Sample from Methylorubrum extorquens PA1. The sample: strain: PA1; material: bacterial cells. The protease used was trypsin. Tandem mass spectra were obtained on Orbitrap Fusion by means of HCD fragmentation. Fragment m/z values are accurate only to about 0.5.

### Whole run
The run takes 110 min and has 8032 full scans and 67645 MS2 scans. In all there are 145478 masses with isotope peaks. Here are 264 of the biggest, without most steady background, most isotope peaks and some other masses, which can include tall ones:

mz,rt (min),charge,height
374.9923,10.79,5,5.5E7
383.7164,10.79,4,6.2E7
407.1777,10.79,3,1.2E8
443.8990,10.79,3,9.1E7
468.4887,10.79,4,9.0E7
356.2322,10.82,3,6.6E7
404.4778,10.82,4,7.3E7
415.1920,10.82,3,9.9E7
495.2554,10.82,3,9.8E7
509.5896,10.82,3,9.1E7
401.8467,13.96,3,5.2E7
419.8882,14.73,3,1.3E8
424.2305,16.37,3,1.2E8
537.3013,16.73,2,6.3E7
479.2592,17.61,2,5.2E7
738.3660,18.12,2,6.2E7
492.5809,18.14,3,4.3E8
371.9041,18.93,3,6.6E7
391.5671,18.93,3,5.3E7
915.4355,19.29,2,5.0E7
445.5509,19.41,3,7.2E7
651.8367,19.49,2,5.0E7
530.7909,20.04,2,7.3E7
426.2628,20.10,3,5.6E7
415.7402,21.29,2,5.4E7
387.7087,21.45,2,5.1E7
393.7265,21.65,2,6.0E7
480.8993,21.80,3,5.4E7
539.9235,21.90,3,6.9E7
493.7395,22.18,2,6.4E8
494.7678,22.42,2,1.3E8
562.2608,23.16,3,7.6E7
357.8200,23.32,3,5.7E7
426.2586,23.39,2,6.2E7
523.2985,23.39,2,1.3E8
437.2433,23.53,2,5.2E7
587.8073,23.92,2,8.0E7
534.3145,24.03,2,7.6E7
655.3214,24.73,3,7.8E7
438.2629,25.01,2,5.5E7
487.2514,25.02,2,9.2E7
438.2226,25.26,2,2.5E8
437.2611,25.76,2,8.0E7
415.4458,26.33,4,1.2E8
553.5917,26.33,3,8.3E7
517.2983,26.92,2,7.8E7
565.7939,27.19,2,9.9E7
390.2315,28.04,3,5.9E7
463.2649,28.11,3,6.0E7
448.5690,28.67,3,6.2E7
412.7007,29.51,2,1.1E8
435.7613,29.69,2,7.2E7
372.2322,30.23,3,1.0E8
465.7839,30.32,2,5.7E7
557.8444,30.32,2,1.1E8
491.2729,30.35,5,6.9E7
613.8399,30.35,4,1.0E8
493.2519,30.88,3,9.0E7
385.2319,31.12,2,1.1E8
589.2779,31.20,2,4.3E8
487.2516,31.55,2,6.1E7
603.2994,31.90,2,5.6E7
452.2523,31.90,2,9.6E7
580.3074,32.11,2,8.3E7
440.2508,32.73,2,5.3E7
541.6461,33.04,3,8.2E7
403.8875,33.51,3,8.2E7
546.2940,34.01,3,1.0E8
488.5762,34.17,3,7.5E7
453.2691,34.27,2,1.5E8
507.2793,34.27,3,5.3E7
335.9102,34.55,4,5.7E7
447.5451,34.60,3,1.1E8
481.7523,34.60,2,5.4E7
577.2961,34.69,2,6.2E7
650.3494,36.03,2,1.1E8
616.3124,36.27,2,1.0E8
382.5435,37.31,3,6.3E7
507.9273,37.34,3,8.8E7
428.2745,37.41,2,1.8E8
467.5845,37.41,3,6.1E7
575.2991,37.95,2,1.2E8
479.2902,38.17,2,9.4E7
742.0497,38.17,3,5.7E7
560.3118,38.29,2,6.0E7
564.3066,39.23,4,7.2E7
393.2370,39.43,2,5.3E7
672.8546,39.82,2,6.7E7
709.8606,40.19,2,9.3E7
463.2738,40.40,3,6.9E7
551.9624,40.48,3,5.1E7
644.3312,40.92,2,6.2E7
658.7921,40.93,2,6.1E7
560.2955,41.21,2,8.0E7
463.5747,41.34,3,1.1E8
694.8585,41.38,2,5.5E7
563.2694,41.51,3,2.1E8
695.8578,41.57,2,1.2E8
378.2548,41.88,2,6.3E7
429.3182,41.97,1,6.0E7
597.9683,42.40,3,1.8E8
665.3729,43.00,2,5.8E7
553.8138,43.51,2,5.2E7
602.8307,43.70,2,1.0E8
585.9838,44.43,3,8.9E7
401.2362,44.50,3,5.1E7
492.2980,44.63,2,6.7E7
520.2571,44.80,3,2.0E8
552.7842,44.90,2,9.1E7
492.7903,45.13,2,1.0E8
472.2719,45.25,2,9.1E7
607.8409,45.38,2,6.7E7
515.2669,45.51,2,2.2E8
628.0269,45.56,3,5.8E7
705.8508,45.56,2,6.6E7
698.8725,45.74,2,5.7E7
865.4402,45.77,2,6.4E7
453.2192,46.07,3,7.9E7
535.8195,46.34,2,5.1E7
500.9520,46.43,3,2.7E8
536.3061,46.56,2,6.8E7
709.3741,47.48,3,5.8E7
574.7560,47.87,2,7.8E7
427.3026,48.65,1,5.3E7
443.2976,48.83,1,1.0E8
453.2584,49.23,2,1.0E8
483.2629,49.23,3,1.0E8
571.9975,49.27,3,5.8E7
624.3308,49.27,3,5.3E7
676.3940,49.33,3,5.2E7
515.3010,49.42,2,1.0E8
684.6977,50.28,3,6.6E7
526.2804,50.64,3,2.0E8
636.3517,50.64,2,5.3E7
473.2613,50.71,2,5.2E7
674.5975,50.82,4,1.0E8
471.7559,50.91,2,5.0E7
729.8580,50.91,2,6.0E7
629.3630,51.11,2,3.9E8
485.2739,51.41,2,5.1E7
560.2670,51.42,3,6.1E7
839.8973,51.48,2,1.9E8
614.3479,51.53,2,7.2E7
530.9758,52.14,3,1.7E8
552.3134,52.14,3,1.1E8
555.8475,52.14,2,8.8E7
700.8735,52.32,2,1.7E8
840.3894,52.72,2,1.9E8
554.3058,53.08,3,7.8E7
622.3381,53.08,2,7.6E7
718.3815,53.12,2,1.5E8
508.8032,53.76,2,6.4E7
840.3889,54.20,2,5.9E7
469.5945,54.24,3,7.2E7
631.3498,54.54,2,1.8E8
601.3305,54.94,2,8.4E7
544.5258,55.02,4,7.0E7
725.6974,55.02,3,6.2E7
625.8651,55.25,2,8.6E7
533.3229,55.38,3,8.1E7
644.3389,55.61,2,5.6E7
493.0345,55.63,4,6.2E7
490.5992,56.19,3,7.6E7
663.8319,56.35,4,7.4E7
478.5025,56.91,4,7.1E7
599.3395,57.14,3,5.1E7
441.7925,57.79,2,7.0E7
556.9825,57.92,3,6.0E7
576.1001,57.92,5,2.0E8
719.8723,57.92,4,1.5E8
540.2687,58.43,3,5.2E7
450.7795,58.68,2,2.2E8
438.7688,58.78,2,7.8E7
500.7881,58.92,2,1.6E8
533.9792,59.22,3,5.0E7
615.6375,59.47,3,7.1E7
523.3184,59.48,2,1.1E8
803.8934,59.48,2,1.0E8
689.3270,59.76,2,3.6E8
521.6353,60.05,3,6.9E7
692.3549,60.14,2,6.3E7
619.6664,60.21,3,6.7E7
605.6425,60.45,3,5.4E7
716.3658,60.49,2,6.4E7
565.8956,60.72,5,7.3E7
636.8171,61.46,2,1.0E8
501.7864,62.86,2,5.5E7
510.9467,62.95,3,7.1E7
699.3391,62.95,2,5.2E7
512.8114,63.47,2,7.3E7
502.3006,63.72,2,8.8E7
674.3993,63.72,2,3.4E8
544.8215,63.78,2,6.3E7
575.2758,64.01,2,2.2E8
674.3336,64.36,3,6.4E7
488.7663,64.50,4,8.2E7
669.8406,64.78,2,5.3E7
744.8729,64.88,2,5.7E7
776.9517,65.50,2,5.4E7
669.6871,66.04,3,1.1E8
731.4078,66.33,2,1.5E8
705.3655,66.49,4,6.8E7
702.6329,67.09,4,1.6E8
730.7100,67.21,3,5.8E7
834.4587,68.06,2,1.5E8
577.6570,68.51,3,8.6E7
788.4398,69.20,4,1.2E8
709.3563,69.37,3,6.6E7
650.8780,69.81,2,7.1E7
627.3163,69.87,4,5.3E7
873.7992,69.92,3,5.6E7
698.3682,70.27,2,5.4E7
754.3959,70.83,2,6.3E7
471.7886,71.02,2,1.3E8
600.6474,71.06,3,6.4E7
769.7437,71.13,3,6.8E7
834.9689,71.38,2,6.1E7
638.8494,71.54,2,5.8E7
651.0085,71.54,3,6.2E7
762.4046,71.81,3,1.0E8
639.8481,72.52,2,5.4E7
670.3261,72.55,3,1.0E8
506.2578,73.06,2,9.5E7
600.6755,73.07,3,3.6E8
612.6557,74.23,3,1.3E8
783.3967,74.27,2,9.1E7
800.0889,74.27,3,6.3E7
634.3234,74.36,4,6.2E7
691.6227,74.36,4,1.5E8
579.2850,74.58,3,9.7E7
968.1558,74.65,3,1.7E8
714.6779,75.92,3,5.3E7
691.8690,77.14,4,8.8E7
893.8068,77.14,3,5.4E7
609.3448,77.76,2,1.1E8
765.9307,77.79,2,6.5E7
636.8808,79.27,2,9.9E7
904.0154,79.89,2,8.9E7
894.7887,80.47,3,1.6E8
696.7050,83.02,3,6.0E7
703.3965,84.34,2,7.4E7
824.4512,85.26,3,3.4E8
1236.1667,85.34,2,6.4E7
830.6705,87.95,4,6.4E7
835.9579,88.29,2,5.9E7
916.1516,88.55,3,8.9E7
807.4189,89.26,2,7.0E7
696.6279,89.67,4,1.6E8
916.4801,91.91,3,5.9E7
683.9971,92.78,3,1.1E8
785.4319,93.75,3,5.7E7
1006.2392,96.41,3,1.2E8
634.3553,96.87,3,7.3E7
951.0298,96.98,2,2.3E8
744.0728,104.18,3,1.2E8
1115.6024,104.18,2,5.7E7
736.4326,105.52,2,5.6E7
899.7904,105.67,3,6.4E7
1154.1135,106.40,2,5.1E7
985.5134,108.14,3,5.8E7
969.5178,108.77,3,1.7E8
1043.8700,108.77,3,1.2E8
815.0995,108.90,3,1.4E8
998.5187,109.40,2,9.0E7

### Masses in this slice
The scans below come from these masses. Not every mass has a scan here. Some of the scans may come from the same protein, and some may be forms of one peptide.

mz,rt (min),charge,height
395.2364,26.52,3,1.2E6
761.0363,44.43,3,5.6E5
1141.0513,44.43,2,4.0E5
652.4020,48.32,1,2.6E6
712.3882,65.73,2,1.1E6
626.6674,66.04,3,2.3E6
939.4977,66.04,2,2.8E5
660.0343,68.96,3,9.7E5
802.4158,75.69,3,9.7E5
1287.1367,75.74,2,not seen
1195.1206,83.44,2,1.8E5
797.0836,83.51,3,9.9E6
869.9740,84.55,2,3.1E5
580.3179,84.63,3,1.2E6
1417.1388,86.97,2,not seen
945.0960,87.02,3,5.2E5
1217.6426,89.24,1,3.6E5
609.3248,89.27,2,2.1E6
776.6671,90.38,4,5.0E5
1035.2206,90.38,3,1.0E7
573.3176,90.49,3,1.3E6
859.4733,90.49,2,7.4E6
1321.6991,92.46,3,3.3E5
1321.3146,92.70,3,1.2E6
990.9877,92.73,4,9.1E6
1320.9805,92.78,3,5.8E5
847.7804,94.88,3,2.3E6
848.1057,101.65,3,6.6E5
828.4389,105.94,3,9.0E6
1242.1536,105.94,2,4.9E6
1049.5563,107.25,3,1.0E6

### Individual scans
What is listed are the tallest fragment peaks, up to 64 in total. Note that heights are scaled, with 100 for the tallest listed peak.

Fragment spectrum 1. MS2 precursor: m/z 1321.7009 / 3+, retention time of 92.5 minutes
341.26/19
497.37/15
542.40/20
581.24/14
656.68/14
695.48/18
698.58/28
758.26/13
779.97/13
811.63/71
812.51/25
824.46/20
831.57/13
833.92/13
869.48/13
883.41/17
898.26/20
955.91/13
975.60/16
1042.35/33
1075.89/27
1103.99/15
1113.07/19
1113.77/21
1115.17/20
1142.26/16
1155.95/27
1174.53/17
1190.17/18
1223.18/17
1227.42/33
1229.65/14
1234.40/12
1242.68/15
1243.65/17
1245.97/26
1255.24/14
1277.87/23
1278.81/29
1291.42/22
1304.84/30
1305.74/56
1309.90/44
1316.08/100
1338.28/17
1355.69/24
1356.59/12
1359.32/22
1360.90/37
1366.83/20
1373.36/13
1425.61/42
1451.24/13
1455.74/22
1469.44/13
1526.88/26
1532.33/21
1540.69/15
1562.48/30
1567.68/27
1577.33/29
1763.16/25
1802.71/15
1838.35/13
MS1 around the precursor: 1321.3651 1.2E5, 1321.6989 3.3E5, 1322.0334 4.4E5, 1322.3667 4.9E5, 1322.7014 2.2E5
ID: AVAVVEELYKELGYRDNATTTALVLESGSAPPASVVNK at M+1
Confidence: low, 55%
Alternative assignments: AVAVVEELYKELGYRDN(deam)ATTTALVLESGSAPPASVVNK [very low, 5%]; anything else [low, 40%]
Protein: Methenyltetrahydromethanopterin cyclohydrolase (mch, A0A1P8QVI0, Methylorubrum extorquens), if the peptide is right
Assignments, assuming the first: 1113.77 -> y12; 1242.68 -> y13; 1355.69 -> y14; 1309.90 -> y26(2+); 341.26 -> b4; 698.58 -> b7; 975.60 -> b17(2+); 1360.90 -> b25(2+); 1425.61 -> b26(2+); 1245.97 -> b23-H2O(2+); 811.63 -> y8 or b8; 1356.59 -> y14+i

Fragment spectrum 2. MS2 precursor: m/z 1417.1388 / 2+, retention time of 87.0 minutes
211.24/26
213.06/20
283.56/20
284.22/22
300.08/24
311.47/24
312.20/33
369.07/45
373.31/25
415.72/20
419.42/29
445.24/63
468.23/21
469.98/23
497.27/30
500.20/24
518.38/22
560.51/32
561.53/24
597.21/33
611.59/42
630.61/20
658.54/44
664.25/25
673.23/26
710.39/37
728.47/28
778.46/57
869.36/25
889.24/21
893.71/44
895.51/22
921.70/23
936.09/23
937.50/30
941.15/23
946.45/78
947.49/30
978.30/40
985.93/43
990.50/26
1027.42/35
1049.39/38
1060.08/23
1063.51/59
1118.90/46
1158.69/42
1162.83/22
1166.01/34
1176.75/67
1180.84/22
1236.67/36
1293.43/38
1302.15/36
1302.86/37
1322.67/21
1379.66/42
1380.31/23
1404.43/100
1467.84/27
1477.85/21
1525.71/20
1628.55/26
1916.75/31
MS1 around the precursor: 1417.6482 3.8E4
ID: MVPLTSVC(cam)VYC(cam)GSGFGGDPAFADAAQR
Confidence: high, 90%
Alternative assignments: n/a
Protein: Cytokinin riboside 5'-monophosphate phosphoribohydrolase (BK022_20595, A0A1S1P1R7, Methylorubrum extorquens)
Assignments: 445.24 -> y4; 778.46 -> y7; 946.45 -> y9; 1322.67 -> y13; 1379.66 -> y14; 1302.15 -> y25(2+); 728.47 -> b7; 213.06 -> b2-H2O; 710.39 -> b7-H2O; 300.08 -> a3; 947.49 -> y9+i

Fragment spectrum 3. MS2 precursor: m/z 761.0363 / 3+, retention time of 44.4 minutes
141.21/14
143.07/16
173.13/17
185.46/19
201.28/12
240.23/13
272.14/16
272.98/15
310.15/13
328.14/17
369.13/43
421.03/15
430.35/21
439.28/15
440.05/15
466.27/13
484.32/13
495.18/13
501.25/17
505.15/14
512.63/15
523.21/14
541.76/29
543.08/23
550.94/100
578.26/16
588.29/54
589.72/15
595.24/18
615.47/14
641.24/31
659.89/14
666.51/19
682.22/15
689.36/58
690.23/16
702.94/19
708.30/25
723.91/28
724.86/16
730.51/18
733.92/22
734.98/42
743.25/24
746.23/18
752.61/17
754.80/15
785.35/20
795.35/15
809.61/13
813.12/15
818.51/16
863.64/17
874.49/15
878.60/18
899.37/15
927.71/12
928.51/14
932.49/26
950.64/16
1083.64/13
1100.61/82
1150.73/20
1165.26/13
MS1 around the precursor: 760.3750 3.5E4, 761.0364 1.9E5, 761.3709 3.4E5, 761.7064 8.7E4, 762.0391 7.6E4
ID: TAPETIAEPAAEPANETSASAPR
Confidence: very high, 99%
Alternative assignments: n/a
Protein: Transcriptional regulator, MucR family (Mchl_5240, B7KVR7, Methylorubrum extorquens)
Assignments: 272.14 -> y2; 430.35 -> y4; 501.25 -> y5; 588.29 -> y6; 689.36 -> y7; 818.51 -> y8; 932.49 -> y9; 1100.61 -> y11; 550.94 -> y11(2+); 615.47 -> y12(2+); 734.98 -> y15(2+); 173.13 -> b2; 484.32 -> y5-NH3; 690.23 -> y7+i

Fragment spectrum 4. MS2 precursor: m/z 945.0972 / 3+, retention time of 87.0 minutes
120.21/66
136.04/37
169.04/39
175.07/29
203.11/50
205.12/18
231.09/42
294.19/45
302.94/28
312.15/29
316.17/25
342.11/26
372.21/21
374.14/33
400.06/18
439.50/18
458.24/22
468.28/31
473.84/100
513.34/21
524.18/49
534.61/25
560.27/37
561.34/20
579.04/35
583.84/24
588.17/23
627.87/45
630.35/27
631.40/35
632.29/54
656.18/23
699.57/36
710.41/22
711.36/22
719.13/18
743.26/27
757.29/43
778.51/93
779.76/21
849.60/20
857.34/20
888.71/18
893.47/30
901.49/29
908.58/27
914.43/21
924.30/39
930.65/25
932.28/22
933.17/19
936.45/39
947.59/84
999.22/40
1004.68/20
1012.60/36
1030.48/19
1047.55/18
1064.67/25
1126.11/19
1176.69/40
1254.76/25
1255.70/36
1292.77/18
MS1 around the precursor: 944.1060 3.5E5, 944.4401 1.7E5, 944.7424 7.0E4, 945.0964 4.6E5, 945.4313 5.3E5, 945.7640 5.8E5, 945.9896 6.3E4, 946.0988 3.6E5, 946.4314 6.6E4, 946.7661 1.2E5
ID: MVPLTSVC(cam)VYC(cam)GSGFGGDPAFADAAQR
Confidence: high, 90%
Alternative assignments: n/a
Protein: Cytokinin riboside 5'-monophosphate phosphoribohydrolase (BK022_20595, A0A1S1P1R7, Methylorubrum extorquens)
Assignments: 175.07 -> y1; 302.94 -> y2; 374.14 -> y3; 560.27 -> y5; 631.40 -> y6; 316.17 -> y6(2+); 778.51 -> y7; 473.84 -> y9(2+); 588.17 -> y12(2+); 924.30 -> y18(2+); 231.09 -> b2; 710.41 -> b7-H2O; 203.11 -> a2; 849.60 -> y8 or b16-H2O(2+); 120.21 -> immonium F; 136.04 -> immonium Y

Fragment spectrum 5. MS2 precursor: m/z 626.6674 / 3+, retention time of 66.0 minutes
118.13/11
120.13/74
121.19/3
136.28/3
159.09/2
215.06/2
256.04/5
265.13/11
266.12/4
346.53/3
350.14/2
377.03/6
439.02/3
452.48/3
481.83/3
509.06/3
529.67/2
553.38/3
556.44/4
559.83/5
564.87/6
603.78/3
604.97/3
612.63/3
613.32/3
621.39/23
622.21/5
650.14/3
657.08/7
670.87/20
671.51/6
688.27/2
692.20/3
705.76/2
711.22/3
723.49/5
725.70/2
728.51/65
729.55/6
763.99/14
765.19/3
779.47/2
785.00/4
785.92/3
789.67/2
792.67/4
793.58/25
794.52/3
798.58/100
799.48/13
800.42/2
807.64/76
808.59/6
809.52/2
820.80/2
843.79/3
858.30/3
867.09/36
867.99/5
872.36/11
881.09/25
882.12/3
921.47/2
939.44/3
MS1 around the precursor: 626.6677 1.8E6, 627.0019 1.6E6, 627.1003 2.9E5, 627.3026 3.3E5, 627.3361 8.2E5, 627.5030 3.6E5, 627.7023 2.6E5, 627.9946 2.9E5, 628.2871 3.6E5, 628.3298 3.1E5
ID: SFRGGRLEPQLVDASFV
Confidence: very high, 99%
Alternative assignments: n/a
Protein: Methenyltetrahydromethanopterin cyclohydrolase (mch, A0A1P8QVI0, Methylorubrum extorquens)
Assignments: 118.13 -> y1; 265.13 -> y2; 564.87 -> b10(2+); 621.39 -> b11(2+); 670.87 -> b12(2+); 728.51 -> b13(2+); 763.99 -> b14(2+); 807.64 -> b15(2+); 881.09 -> b16(2+); 798.58 -> b15-H2O(2+); 872.36 -> b16-H2O(2+) or b16-NH3(2+); 120.13 -> immonium F

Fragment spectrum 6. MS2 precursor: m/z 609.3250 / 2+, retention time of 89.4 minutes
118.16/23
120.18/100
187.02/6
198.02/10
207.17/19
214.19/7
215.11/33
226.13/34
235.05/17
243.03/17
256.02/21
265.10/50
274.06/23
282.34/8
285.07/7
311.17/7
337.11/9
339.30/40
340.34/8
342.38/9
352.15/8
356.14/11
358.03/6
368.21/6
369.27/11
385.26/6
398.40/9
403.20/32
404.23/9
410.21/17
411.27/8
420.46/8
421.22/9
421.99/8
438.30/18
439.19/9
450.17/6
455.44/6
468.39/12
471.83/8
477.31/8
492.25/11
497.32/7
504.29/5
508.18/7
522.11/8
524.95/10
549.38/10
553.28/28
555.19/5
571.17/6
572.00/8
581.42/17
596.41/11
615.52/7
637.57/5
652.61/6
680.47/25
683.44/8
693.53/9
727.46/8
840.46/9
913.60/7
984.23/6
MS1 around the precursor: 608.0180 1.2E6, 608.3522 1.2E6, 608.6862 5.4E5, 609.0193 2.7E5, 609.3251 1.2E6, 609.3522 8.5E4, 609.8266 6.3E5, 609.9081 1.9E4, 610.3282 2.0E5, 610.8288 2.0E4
ID: LEPQLVDASFV
Confidence: very high, 99%
Alternative assignments: n/a
Protein: Methenyltetrahydromethanopterin cyclohydrolase (mch, A0A1P8QVI0, Methylorubrum extorquens)
Assignments: 118.16 -> y1; 265.10 -> y2; 352.15 -> y3; 637.57 -> y6; 243.03 -> b2; 468.39 -> b4; 581.42 -> b5; 680.47 -> b6; 450.17 -> b4-H2O; 215.11 -> a2; 120.18 -> immonium F

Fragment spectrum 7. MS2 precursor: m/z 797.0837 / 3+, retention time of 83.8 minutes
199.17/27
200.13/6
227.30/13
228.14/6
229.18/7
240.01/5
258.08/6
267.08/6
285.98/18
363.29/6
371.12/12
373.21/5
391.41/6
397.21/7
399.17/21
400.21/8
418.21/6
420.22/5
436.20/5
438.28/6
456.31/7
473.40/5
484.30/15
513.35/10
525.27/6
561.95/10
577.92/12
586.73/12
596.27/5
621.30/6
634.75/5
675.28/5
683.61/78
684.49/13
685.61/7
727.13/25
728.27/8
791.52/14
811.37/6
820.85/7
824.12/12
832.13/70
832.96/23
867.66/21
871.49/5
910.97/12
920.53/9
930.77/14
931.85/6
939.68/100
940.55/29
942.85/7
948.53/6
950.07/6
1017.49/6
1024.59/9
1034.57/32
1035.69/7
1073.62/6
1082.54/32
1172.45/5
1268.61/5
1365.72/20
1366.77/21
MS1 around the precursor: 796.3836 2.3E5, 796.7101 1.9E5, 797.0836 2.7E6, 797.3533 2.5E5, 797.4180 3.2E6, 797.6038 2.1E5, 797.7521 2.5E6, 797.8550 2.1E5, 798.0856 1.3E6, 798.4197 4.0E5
ID: ILDGIGSAPLSPPHPDFIQAMGR
Confidence: very high, 99%
Alternative assignments: n/a
Protein: Methenyltetrahydromethanopterin cyclohydrolase (mch, A0A1P8QVI0, Methylorubrum extorquens)
Assignments: 363.29 -> y3; 675.28 -> y6; 1034.57 -> y9; 586.73 -> y10(2+); 1268.61 -> y11; 634.75 -> y11(2+); 1365.72 -> y12; 832.13 -> y15(2+); 867.66 -> y16(2+); 910.97 -> y17(2+); 939.68 -> y18(2+); 227.30 -> b2; 399.17 -> b4; 1017.49 -> y9-NH3; 199.17 -> a2; 484.30 -> a5; 683.61 -> y12(2+) or y20(3+); 727.13 -> b15(2+) or y13(2+); 920.53 -> y8-NH3 or b10-NH3; 930.77 -> y18-H2O(2+) or y18-NH3(2+); 1024.59 -> b11 or y20(2+); 791.52 -> p-H2O(3+); 400.21 -> b4+i; 1035.69 -> y9+i; 1366.77 -> y12+i

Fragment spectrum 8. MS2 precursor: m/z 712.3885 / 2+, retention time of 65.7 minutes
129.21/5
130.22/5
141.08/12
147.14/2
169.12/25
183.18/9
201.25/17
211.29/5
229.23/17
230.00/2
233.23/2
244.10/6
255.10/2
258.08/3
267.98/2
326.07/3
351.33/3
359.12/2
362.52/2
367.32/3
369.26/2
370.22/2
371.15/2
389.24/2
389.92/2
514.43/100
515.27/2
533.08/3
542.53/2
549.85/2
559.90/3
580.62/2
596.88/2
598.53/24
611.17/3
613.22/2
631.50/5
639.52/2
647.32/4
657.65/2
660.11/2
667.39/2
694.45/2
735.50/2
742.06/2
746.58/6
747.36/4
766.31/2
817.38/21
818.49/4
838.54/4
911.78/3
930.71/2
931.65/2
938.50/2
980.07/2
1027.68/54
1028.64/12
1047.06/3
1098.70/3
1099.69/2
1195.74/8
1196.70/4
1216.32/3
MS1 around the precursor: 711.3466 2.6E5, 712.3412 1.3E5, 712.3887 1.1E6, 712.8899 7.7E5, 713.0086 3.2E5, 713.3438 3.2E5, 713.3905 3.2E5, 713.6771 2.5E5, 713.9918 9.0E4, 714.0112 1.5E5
ID: VEPAPLADELIEK
Confidence: very high, 99%
Alternative assignments: n/a
Protein: Cytokinin riboside 5'-monophosphate phosphoribohydrolase (BK022_20595, A0A1S1P1R7, Methylorubrum extorquens)
Assignments: 147.14 -> y1; 389.24 -> y3; 631.50 -> y5; 746.58 -> y6; 817.38 -> y7; 930.71 -> y8; 1027.68 -> y9; 514.43 -> y9(2+); 1098.70 -> y10; 1195.74 -> y11; 598.53 -> y11(2+); 229.23 -> b2; 129.21 -> y1-H2O; 211.29 -> b2-H2O; 201.25 -> a2; 369.26 -> a4; 818.49 -> y7+i; 1028.64 -> y9+i; 1099.69 -> y10+i; 1196.70 -> y11+i

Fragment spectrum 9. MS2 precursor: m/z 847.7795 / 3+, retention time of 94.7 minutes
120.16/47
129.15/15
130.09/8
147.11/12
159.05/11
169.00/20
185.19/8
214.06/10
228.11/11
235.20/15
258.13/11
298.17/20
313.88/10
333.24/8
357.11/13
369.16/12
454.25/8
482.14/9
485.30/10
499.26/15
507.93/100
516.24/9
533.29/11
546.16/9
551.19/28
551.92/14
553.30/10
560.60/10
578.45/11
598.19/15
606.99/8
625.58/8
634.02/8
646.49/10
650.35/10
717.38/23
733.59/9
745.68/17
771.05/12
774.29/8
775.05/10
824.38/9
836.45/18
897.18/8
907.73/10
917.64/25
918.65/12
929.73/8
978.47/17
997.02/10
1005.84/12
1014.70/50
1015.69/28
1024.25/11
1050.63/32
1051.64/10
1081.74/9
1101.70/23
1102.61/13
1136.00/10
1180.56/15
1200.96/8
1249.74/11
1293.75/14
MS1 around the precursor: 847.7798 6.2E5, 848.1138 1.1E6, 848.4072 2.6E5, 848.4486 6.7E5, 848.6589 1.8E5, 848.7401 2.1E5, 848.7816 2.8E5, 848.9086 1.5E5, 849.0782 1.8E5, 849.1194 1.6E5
ID: VNGDFYKIDGALFSPAEAIVTSVK
Confidence: very high, 99%
Alternative assignments: n/a
Protein: Methenyltetrahydromethanopterin cyclohydrolase (mch, A0A1P8QVI0, Methylorubrum extorquens)
Assignments: 147.11 -> y1; 333.24 -> y3; 646.49 -> y6; 917.64 -> y9; 1014.70 -> y10; 507.93 -> y10(2+); 1101.70 -> y11; 745.68 -> y15(2+); 214.06 -> b2; 533.29 -> b5; 824.38 -> b7; 1180.56 -> b11; 1293.75 -> b12; 129.15 -> y1-H2O; 516.24 -> b5-NH3; 120.16 -> immonium F; 918.65 -> y9+i; 1015.69 -> y10+i; 1102.61 -> y11+i

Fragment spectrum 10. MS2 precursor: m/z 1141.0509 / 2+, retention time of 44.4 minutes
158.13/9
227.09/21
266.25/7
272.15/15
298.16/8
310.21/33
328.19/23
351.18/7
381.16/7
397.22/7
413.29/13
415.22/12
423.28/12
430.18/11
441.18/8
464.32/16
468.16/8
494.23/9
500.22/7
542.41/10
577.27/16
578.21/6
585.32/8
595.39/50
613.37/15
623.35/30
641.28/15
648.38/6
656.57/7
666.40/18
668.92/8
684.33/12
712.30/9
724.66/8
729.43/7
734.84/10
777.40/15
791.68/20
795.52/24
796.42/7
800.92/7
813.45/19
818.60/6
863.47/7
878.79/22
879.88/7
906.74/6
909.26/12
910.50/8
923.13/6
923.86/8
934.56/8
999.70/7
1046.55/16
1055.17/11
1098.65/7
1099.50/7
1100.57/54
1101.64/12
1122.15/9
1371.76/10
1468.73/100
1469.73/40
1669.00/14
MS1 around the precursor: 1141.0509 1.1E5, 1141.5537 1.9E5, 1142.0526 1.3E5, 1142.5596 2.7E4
Same neutral mass as scan 3, at another charge and at about the same time. The peaks in common include scan 3's y2, y4, y8, y11 and y15(2+).
ID: TAPETIAEPAAEPANETSASAPR
Confidence: high, 90%
Alternative assignments: n/a
Protein: Transcriptional regulator, MucR family (Mchl_5240, B7KVR7, Methylorubrum extorquens)
Assignments: 272.15 -> y2; 430.18 -> y4; 818.60 -> y8; 1100.57 -> y11; 1371.76 -> y14; 1468.73 -> y15; 734.84 -> y15(2+); 1669.00 -> y17; 1055.17 -> y21(2+); 500.22 -> b5; 613.37 -> b6; 684.33 -> b7; 813.45 -> b8; 910.50 -> b9; 158.13 -> y1-NH3; 413.29 -> y4-NH3; 381.16 -> b4-H2O; 595.39 -> b6-H2O; 666.40 -> b7-H2O; 795.52 -> b8-H2O; 585.32 -> a6; 1101.64 -> y11+i; 1469.73 -> y15+i

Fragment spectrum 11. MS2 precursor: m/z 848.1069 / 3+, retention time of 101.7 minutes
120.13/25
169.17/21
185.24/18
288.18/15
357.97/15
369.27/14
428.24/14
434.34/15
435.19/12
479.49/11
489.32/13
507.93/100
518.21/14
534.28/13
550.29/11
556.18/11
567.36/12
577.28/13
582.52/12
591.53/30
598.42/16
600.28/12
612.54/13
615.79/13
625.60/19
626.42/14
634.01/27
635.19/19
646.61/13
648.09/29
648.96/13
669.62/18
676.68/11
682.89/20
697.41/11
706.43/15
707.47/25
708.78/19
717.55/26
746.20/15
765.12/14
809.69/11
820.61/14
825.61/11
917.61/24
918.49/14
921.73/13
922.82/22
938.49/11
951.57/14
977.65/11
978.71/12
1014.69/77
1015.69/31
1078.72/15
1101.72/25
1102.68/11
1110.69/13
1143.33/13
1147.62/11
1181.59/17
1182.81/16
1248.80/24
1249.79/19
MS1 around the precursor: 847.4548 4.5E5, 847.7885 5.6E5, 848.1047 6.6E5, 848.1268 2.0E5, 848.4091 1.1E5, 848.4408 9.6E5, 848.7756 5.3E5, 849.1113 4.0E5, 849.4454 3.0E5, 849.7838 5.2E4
Compared with scan 9, this peptide measures about 0.98 Da heavier. The peaks in common include that scan's y6, y9, y10, y10(2+) and y11.
ID: VN(deam)GDFYKIDGALFSPAEAIVTSVK
Confidence: high, 95%
Alternative assignments: n/a
Protein: Methenyltetrahydromethanopterin cyclohydrolase (mch, A0A1P8QVI0, Methylorubrum extorquens)
Assignments: 434.34 -> y4; 646.61 -> y6; 717.55 -> y7; 917.61 -> y9; 1014.69 -> y10; 507.93 -> y10(2+); 1101.72 -> y11; 1248.80 -> y12; 1078.72 -> y20(2+); 534.28 -> b5; 697.41 -> b6; 825.61 -> b7; 938.49 -> b8; 1110.69 -> b10; 1181.59 -> b11; 591.53 -> b11(2+); 648.09 -> b12(2+); 765.12 -> b14(2+); 369.27 -> b4-H2O; 120.13 -> immonium F; 918.49 -> y9+i; 1015.69 -> y10+i; 1102.68 -> y11+i; 1249.79 -> y12+i

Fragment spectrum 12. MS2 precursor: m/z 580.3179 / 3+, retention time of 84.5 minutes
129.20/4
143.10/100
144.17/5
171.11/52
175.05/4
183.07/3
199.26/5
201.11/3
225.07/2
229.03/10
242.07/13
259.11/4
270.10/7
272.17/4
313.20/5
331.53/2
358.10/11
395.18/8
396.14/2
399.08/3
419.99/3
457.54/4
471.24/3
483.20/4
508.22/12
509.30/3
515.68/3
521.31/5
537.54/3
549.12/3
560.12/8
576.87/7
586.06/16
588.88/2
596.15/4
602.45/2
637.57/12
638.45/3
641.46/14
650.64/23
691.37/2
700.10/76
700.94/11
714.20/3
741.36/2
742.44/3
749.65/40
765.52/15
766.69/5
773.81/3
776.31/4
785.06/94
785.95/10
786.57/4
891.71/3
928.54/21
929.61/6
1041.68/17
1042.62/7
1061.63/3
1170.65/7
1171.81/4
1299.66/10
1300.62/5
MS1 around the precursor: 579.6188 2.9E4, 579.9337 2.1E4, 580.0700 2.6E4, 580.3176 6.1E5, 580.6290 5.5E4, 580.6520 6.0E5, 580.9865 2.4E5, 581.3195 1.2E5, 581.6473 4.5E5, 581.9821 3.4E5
ID: AVAVVEELYKELGYR
Confidence: very high, 99%
Alternative assignments: n/a
Protein: Methenyltetrahydromethanopterin cyclohydrolase (mch, A0A1P8QVI0, Methylorubrum extorquens)
Assignments: 175.05 -> y1; 395.18 -> y3; 508.22 -> y4; 637.57 -> y5; 765.52 -> y6; 928.54 -> y7; 1041.68 -> y8; 521.31 -> y8(2+); 1170.65 -> y9; 586.06 -> y9(2+); 1299.66 -> y10; 650.64 -> y10(2+); 700.10 -> y11(2+); 749.65 -> y12(2+); 785.06 -> y13(2+); 171.11 -> b2; 242.07 -> b3; 641.46 -> y10-H2O(2+); 143.10 -> a2; 396.14 -> y3+i; 509.30 -> y4+i; 638.45 -> y5+i; 766.69 -> y6+i; 929.61 -> y7+i; 1042.62 -> y8+i; 1171.81 -> y9+i; 1300.62 -> y10+i

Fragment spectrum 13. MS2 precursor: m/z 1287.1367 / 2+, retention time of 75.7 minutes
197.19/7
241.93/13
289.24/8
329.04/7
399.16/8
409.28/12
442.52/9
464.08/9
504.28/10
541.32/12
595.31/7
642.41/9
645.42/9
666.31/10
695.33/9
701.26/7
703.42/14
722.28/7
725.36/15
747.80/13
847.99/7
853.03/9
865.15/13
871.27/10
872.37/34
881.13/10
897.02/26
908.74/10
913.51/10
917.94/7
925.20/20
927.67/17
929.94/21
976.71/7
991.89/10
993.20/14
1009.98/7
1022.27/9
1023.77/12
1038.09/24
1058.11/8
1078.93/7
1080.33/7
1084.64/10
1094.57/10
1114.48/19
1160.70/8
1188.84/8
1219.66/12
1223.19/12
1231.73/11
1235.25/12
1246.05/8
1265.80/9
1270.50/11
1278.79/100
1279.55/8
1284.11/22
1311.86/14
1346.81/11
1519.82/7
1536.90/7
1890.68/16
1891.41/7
ID: QLAEQIPSTTSADHGAPFAEIFSR
Confidence: very high, 99%
Alternative assignments: n/a
Protein: Methenyltetrahydromethanopterin cyclohydrolase (mch, A0A1P8QVI0, Methylorubrum extorquens)
Assignments: 409.28 -> y3; 722.28 -> y6; 1094.57 -> y10; 1231.73 -> y11; 1346.81 -> y12; 1890.68 -> y18; 1223.19 -> y23(2+); 241.93 -> b2; 1536.90 -> b15; 853.03 -> b17(2+); 504.28 -> y4-H2O; 666.31 -> b6-NH3; 1519.82 -> b15-NH3

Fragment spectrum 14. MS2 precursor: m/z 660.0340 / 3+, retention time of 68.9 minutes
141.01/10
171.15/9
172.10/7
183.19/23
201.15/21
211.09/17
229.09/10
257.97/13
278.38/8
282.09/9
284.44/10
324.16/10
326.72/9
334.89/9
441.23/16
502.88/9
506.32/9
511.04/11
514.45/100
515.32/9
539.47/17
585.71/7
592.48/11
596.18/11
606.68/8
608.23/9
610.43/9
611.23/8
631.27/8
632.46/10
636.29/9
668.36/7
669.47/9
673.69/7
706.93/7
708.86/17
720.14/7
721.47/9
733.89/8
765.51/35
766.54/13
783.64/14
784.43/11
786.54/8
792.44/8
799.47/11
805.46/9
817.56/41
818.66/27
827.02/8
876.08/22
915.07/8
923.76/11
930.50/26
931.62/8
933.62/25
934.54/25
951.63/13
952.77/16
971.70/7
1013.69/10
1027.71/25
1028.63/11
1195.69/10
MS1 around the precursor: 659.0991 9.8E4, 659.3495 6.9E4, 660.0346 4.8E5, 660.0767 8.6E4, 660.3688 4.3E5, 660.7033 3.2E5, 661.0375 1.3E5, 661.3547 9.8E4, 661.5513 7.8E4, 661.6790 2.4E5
Against scan 8, the neutral mass is about 554.32 Da heavier. Shared peaks include scan 8's y7, y8, y9, y9(2+) and y11. Shifted by that mass: that scan's b2 to 783.64 (b7 here).
ID: EVLGRVEPAPLADELIEK
Confidence: very high, 99%
Alternative assignments: n/a
Protein: Cytokinin riboside 5'-monophosphate phosphoribohydrolase (BK022_20595, A0A1S1P1R7, Methylorubrum extorquens)
Assignments: 817.56 -> y7; 930.50 -> y8; 1027.71 -> y9; 514.45 -> y9(2+); 1195.69 -> y11; 229.09 -> b2; 278.38 -> b5(2+); 783.64 -> b7; 951.63 -> b9; 765.51 -> b7-H2O; 933.62 -> b9-H2O; 786.54 -> b15-H2O(2+); 201.15 -> a2; 818.66 -> y7+i; 931.62 -> y8+i; 1028.63 -> y9+i

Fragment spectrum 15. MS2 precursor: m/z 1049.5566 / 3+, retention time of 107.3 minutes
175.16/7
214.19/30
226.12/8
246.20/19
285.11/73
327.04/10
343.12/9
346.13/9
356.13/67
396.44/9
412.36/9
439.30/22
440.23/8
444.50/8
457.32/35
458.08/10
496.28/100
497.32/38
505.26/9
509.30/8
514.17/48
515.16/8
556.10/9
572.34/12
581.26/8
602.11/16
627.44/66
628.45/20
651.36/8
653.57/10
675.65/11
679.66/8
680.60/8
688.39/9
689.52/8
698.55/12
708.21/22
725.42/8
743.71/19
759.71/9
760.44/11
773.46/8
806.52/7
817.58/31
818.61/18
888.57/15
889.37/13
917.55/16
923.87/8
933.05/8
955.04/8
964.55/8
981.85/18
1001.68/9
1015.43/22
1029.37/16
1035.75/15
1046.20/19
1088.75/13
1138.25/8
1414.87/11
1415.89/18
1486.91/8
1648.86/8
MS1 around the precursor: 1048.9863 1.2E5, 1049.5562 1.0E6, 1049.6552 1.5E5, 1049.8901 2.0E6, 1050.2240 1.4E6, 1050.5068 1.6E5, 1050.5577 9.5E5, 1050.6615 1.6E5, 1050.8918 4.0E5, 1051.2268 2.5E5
ID: (carb)-VAAATGLAPENVTFIYAPTQSLAGSTQVVAR
Confidence: high, 90%
Alternative assignments: n/a
Protein: Methenyltetrahydromethanopterin cyclohydrolase (mch, A0A1P8QVI0, Methylorubrum extorquens)
Assignments: 175.16 -> y1; 246.20 -> y2; 444.50 -> y4; 572.34 -> y5; 760.44 -> y7; 817.58 -> y8; 888.57 -> y9; 1001.68 -> y10; 1088.75 -> y11; 1414.87 -> y14; 708.21 -> y14(2+); 743.71 -> y15(2+); 1648.86 -> y16; 955.04 -> y18(2+); 214.19 -> b2; 285.11 -> b3; 356.13 -> b4; 457.32 -> b5; 514.17 -> b6; 627.44 -> b7; 698.55 -> b8; 1486.91 -> b30(2+); 1046.20 -> y20-H2O(2+); 439.30 -> b5-H2O; 496.28 -> b6-H2O; 440.23 -> b5-H2O+i; 497.32 -> b6-H2O+i; 515.16 -> b6+i; 628.45 -> b7+i; 818.61 -> y8+i

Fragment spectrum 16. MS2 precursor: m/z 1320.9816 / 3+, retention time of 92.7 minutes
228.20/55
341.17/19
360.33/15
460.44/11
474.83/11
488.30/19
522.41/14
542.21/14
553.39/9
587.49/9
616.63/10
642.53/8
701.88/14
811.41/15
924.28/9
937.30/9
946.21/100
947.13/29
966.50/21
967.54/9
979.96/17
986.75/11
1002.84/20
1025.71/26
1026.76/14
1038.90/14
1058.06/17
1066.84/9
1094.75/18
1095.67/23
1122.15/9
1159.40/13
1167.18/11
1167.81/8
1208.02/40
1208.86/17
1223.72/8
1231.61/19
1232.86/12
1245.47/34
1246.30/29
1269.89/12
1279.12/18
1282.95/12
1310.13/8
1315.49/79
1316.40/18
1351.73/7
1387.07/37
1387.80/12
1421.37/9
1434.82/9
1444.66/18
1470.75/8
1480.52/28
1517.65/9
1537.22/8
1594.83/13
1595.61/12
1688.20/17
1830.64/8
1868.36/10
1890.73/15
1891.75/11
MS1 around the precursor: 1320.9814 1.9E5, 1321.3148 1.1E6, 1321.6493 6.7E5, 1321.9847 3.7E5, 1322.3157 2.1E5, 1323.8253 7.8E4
ID: VQLFVDADDADAKQLAEQIPSTTSADHGAPFAEIFSR
Confidence: high, 90%
Alternative assignments: n/a
Protein: Methenyltetrahydromethanopterin cyclohydrolase (mch, A0A1P8QVI0, Methylorubrum extorquens)
Assignments: 522.41 -> y4; 966.50 -> y8; 1231.61 -> y11; 946.21 -> y18(2+); 1002.84 -> y19(2+); 1066.84 -> y20(2+); 1387.07 -> y26(2+); 1444.66 -> y27(2+); 1537.22 -> y29(2+); 1594.83 -> y30(2+); 1688.20 -> y32(2+); 1208.02 -> y34(3+); 1245.47 -> y35(3+); 228.20 -> b2; 341.17 -> b3; 488.30 -> b4; 587.49 -> b5; 979.96 -> b18(2+); 1122.15 -> y21-H2O(2+); 1470.75 -> y28-H2O(2+); 967.54 -> y8+i

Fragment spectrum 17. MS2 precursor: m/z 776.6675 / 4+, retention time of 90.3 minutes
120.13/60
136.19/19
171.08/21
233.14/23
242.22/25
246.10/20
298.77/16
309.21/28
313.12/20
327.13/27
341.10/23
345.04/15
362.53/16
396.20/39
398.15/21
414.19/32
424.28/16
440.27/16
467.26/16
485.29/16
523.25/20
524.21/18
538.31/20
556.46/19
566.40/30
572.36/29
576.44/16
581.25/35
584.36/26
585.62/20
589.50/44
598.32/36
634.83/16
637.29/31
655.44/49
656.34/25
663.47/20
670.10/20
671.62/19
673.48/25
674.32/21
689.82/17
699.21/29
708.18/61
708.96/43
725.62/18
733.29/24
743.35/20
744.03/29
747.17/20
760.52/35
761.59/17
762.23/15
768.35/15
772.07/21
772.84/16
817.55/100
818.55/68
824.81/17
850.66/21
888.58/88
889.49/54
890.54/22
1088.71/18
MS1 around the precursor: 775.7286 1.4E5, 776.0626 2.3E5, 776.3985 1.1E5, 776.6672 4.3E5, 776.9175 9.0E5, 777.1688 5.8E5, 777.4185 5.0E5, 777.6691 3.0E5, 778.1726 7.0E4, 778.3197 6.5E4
Against scan 15, the neutral mass is about 43.01 Da lighter. Shared peaks include that scan's y2, y5, y7, y8, y9, y11 and y14(2+). Shifted by that mass: that scan's b2 to 171.08, b3 to 242.22, b4 to 313.12, b5 to 414.19, b7 to 584.36.
ID: VAAATGLAPENVTFIYAPTQSLAGSTQVVAR
Confidence: very high, 99%
Alternative assignments: n/a
Protein: Methenyltetrahydromethanopterin cyclohydrolase (mch, A0A1P8QVI0, Methylorubrum extorquens)
Assignments: 246.10 -> y2; 572.36 -> y5; 673.48 -> y6; 760.52 -> y7; 817.55 -> y8; 888.58 -> y9; 1088.71 -> y11; 708.18 -> y14(2+); 171.08 -> b2; 242.22 -> b3; 313.12 -> b4; 414.19 -> b5; 584.36 -> b7; 655.44 -> b8; 566.40 -> b7-H2O; 120.13 -> immonium F; 136.19 -> immonium Y; 656.34 -> b8+i; 761.59 -> y7+i; 818.55 -> y8+i; 889.49 -> y9+i

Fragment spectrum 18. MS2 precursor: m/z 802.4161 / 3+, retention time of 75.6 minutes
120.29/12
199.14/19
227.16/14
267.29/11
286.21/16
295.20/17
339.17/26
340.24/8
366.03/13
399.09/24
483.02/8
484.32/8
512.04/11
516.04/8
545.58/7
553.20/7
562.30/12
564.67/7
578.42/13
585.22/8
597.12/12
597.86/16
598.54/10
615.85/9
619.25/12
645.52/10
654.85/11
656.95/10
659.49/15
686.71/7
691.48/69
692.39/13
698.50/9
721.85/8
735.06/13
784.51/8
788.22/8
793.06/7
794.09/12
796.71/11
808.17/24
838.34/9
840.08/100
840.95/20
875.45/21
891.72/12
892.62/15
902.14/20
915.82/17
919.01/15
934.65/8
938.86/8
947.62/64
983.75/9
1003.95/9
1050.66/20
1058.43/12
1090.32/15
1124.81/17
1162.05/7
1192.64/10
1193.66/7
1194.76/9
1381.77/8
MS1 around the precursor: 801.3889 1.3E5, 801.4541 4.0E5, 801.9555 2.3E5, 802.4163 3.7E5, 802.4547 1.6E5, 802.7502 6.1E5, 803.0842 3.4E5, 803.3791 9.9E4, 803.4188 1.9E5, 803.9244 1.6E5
Relative to scan 7, the neutral mass is about 16.00 Da heavier. The peaks in common include that scan's b2. Shifted by that mass, divided by the ion's charge: scan 7's y6 to 691.48, y9 to 1050.66, y12 to 1381.77, y15(2+) to 840.08, y16(2+) to 875.45.
ID: ILDGIGSAPLSPPHPDFIQAM(ox)GR
Confidence: very high, 99%
Alternative assignments: n/a
Protein: Methenyltetrahydromethanopterin cyclohydrolase (mch, A0A1P8QVI0, Methylorubrum extorquens)
Assignments: 578.42 -> y5; 691.48 -> y6; 838.34 -> y7; 1050.66 -> y9; 1381.77 -> y12; 735.06 -> y13(2+); 840.08 -> y15(2+); 875.45 -> y16(2+); 919.01 -> y17(2+); 947.62 -> y18(2+); 1003.95 -> y19(2+); 1090.32 -> y21(2+); 227.16 -> b2; 784.51 -> b16(2+); 199.14 -> a2; 796.71 -> p-H2O(3+); 120.29 -> immonium F; 692.39 -> y6+i

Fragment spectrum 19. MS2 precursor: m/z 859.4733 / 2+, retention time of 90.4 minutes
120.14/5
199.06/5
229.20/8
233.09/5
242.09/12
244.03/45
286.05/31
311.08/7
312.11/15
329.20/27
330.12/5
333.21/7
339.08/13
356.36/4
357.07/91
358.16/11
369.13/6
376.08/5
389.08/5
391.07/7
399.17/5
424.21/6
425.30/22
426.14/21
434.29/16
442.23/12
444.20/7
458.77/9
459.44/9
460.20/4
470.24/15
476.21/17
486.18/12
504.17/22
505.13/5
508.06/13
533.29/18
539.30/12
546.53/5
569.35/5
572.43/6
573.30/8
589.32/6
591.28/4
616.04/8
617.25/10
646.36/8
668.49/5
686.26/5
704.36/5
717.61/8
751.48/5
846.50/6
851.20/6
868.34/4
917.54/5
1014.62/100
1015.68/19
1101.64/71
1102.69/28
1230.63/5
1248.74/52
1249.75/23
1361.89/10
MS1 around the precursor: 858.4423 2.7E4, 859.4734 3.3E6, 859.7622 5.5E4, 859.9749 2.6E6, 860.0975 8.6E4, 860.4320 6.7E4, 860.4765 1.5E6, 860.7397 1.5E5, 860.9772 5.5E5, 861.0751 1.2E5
Relative to scan 9, the neutral mass is about 823.38 Da lighter. Recurring here: that scan's y3, y6, y9, y10, y10(2+) and y11. Moved by the same mass: scan 9's b11 to 357.07 (b4 here), b12 to 470.24 (b5 here).
ID: IDGALFSPAEAIVTSVK
Confidence: very high, 99%
Alternative assignments: n/a
Protein: Methenyltetrahydromethanopterin cyclohydrolase (mch, A0A1P8QVI0, Methylorubrum extorquens)
Assignments: 333.21 -> y3; 434.29 -> y4; 533.29 -> y5; 646.36 -> y6; 846.50 -> y8; 917.54 -> y9; 459.44 -> y9(2+); 1014.62 -> y10; 508.06 -> y10(2+); 1101.64 -> y11; 1248.74 -> y12; 1361.89 -> y13; 286.05 -> b3; 357.07 -> b4; 470.24 -> b5; 617.25 -> b6; 704.36 -> b7; 1230.63 -> y12-H2O; 616.04 -> y12-H2O(2+); 339.08 -> b4-H2O; 686.26 -> b7-H2O; 329.20 -> a4; 442.23 -> a5; 589.32 -> a6; 229.20 -> b2 or y2-NH3; 120.14 -> immonium F; 358.16 -> b4+i; 1015.68 -> y10+i; 1102.69 -> y11+i; 1249.75 -> y12+i

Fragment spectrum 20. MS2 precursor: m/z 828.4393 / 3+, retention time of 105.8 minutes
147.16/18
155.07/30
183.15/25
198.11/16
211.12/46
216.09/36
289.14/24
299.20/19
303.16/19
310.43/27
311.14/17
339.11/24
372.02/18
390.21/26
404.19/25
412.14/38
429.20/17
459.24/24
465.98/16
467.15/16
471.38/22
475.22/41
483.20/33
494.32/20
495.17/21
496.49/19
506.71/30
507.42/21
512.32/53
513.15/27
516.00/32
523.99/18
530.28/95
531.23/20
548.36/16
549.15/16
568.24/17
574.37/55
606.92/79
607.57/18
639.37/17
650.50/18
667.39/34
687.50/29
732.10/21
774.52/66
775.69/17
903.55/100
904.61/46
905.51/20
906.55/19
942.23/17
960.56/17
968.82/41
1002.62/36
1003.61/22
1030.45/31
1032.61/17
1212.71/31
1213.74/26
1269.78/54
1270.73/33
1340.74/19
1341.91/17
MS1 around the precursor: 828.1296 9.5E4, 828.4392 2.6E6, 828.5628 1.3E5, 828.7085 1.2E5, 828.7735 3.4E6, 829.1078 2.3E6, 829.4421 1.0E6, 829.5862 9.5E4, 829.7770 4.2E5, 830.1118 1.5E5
ID: SSNTSAPSLNALAGPLVESLVADAAK
Confidence: very high, 99%
Alternative assignments: n/a
Protein: Methenyltetrahydromethanopterin cyclohydrolase (mch, A0A1P8QVI0, Methylorubrum extorquens)
Assignments: 147.16 -> y1; 404.19 -> y4; 475.22 -> y5; 574.37 -> y6; 687.50 -> y7; 774.52 -> y8; 903.55 -> y9; 1002.62 -> y10; 1212.71 -> y12; 606.92 -> y12(2+); 1269.78 -> y13; 1340.74 -> y14; 968.82 -> y20(2+); 289.14 -> b3; 390.21 -> b4; 548.36 -> b6; 1030.45 -> b11; 516.00 -> b11(2+); 459.24 -> b5-H2O; 530.28 -> b6-H2O; 775.69 -> y8+i; 904.61 -> y9+i; 1003.61 -> y10+i; 1213.74 -> y12+i; 1270.73 -> y13+i; 1341.91 -> y14+i

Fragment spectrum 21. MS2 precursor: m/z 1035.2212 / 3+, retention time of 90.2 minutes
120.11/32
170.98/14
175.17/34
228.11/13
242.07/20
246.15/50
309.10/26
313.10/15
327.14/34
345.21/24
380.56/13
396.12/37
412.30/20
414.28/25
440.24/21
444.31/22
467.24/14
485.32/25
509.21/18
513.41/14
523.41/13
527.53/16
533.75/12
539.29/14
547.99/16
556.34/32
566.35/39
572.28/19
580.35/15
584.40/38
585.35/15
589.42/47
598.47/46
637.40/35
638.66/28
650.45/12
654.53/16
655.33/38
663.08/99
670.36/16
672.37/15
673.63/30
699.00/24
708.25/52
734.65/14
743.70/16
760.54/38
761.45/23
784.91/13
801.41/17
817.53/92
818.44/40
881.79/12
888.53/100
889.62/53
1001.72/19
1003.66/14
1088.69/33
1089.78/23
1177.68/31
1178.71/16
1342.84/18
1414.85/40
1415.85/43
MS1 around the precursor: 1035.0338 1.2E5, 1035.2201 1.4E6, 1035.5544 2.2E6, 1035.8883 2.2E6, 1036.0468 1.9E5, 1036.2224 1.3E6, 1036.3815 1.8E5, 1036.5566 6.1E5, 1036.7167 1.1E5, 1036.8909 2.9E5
The same neutral mass as scan 17, at another charge and at about the same time. Recurring here: scan 17's y2, y5, y6, y7, y8, y9, y11 and y14(2+).
ID: VAAATGLAPENVTFIYAPTQSLAGSTQVVAR
Confidence: very high, 99%
Alternative assignments: n/a
Protein: Methenyltetrahydromethanopterin cyclohydrolase (mch, A0A1P8QVI0, Methylorubrum extorquens)
Assignments: 175.17 -> y1; 246.15 -> y2; 345.21 -> y3; 444.31 -> y4; 572.28 -> y5; 673.63 -> y6; 760.54 -> y7; 817.53 -> y8; 888.53 -> y9; 1001.72 -> y10; 1088.69 -> y11; 1414.85 -> y14; 708.25 -> y14(2+); 743.70 -> y15(2+); 881.79 -> y17(2+); 242.07 -> b3; 414.28 -> b5; 584.40 -> b7; 655.33 -> b8; 547.99 -> b12(2+); 1342.84 -> b14; 734.65 -> y15-H2O(2+); 566.35 -> b7-H2O; 637.40 -> b8-H2O; 1177.68 -> b13-H2O; 120.11 -> immonium F; 585.35 -> b7+i; 761.45 -> y7+i; 818.44 -> y8+i; 889.62 -> y9+i; 1089.78 -> y11+i; 1415.85 -> y14+i

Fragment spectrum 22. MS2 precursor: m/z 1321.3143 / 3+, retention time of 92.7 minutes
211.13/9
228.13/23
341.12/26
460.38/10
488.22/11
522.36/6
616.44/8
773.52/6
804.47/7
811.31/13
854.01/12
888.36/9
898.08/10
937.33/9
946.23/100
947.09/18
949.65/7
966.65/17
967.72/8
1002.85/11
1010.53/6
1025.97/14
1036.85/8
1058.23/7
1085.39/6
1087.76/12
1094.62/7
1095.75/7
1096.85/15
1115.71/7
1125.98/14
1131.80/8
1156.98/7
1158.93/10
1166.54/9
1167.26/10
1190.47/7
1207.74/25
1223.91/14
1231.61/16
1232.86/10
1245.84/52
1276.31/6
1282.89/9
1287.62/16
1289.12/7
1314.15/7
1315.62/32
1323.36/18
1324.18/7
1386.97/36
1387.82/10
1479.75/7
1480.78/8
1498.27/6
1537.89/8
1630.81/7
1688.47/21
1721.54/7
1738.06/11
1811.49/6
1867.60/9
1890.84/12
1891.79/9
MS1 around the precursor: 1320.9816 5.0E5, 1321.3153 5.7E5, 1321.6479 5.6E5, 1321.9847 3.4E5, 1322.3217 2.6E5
ID: VQLFVDADDADAKQLAEQIPSTTSADHGAPFAEIFSR at M+1
Confidence: very low, 35%
Alternative assignments: VQLFVDADDADAKQLAEQ(deam)IPSTTSADHGAPFAEIFSR [very low, 30%]; VQLFVDADDADAKQ(deam)LAEQIPSTTSADHGAPFAEIFSR [very low, 15%]; anything else [very low, 20%]
Protein: Methenyltetrahydromethanopterin cyclohydrolase (mch, A0A1P8QVI0, Methylorubrum extorquens), if the peptide is right
Assignments, assuming the first: 522.36 -> y4; 966.65 -> y8; 1094.62 -> y10; 1231.61 -> y11; 616.44 -> y11(2+); 854.01 -> y16(2+); 1890.84 -> y18; 946.23 -> y18(2+); 1002.85 -> y19(2+); 1166.54 -> y22(2+); 1287.62 -> y24(2+); 1386.97 -> y26(2+); 1479.75 -> y28(2+); 1207.74 -> y34(3+); 1867.60 -> y35(2+); 228.13 -> b2; 341.12 -> b3; 488.22 -> b4; 773.52 -> b7; 888.36 -> b8; 1498.27 -> b29(2+); 211.13 -> b2-NH3; 967.72 -> y8+i; 1891.79 -> y18+i

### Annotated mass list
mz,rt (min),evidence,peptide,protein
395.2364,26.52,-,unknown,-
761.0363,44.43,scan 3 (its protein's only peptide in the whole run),TAPETIAEPAAEPANETSASAPR,"Transcriptional regulator, MucR family (B7KVR7) (rests on one peptide)"
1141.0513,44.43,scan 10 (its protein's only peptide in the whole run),TAPETIAEPAAEPANETSASAPR,"Transcriptional regulator, MucR family (B7KVR7) (rests on one peptide)"
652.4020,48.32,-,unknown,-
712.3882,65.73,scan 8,VEPAPLADELIEK,Cytokinin riboside 5'-monophosphate phosphoribohydrolase (A0A1S1P1R7)
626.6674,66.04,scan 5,SFRGGRLEPQLVDASFV,mch
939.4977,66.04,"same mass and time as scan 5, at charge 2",SFRGGRLEPQLVDASFV,mch
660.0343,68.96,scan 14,EVLGRVEPAPLADELIEK,Cytokinin riboside 5'-monophosphate phosphoribohydrolase (A0A1S1P1R7)
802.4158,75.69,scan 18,ILDGIGSAPLSPPHPDFIQAM(ox)GR,mch
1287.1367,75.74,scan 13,QLAEQIPSTTSADHGAPFAEIFSR,mch
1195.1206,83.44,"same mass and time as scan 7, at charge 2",ILDGIGSAPLSPPHPDFIQAMGR,mch
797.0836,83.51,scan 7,ILDGIGSAPLSPPHPDFIQAMGR,mch
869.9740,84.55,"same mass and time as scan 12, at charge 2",AVAVVEELYKELGYR,mch
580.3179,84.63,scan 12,AVAVVEELYKELGYR,mch
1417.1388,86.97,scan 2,MVPLTSVC(cam)VYC(cam)GSGFGGDPAFADAAQR,Cytokinin riboside 5'-monophosphate phosphoribohydrolase (A0A1S1P1R7)
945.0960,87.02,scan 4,MVPLTSVC(cam)VYC(cam)GSGFGGDPAFADAAQR,Cytokinin riboside 5'-monophosphate phosphoribohydrolase (A0A1S1P1R7)
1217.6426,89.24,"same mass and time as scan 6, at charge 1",LEPQLVDASFV,mch
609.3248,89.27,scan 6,LEPQLVDASFV,mch
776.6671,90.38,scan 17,VAAATGLAPENVTFIYAPTQSLAGSTQVVAR,mch
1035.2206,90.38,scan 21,VAAATGLAPENVTFIYAPTQSLAGSTQVVAR,mch
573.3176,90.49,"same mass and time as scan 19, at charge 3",IDGALFSPAEAIVTSVK,mch
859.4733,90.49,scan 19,IDGALFSPAEAIVTSVK,mch
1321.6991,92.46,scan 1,AVAVVEELYKELGYRDNATTTALVLESGSAPPASVVNK at M+1 (uncertain),"mch, if the peptide is right"
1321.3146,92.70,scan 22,VQLFVDADDADAKQLAEQIPSTTSADHGAPFAEIFSR at M+1 (only a guess),"mch, if the peptide is right"
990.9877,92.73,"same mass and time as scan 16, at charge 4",VQLFVDADDADAKQLAEQIPSTTSADHGAPFAEIFSR,mch
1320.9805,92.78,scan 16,VQLFVDADDADAKQLAEQIPSTTSADHGAPFAEIFSR,mch
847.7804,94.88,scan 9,VNGDFYKIDGALFSPAEAIVTSVK,mch
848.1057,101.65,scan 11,VN(deam)GDFYKIDGALFSPAEAIVTSVK,mch
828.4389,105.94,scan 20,SSNTSAPSLNALAGPLVESLVADAAK,mch
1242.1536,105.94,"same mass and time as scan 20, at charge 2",SSNTSAPSLNALAGPLVESLVADAAK,mch
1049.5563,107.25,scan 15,(carb)-VAAATGLAPENVTFIYAPTQSLAGSTQVVAR,mch

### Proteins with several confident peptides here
- Scans 2, 4, 8 and 14: 3 peptides of Cytokinin riboside 5'-monophosphate phosphoribohydrolase (BK022_20595, A0A1S1P1R7, Methylorubrum extorquens). These scans cover residues 1-27 and 181-198 of its 200 residues.
- Scans 5, 6, 7, 9, 11, 12, 13, 15, 16, 17, 18, 19, 20 and 21: 10 peptides of Methenyltetrahydromethanopterin cyclohydrolase (mch, A0A1P8QVI0, Methylorubrum extorquens). These scans cover residues 2-27, 123-137, 161-191, 210-232, 243-303 and 307-323 of its 323 residues. Scans 1 and 22 may belong here too.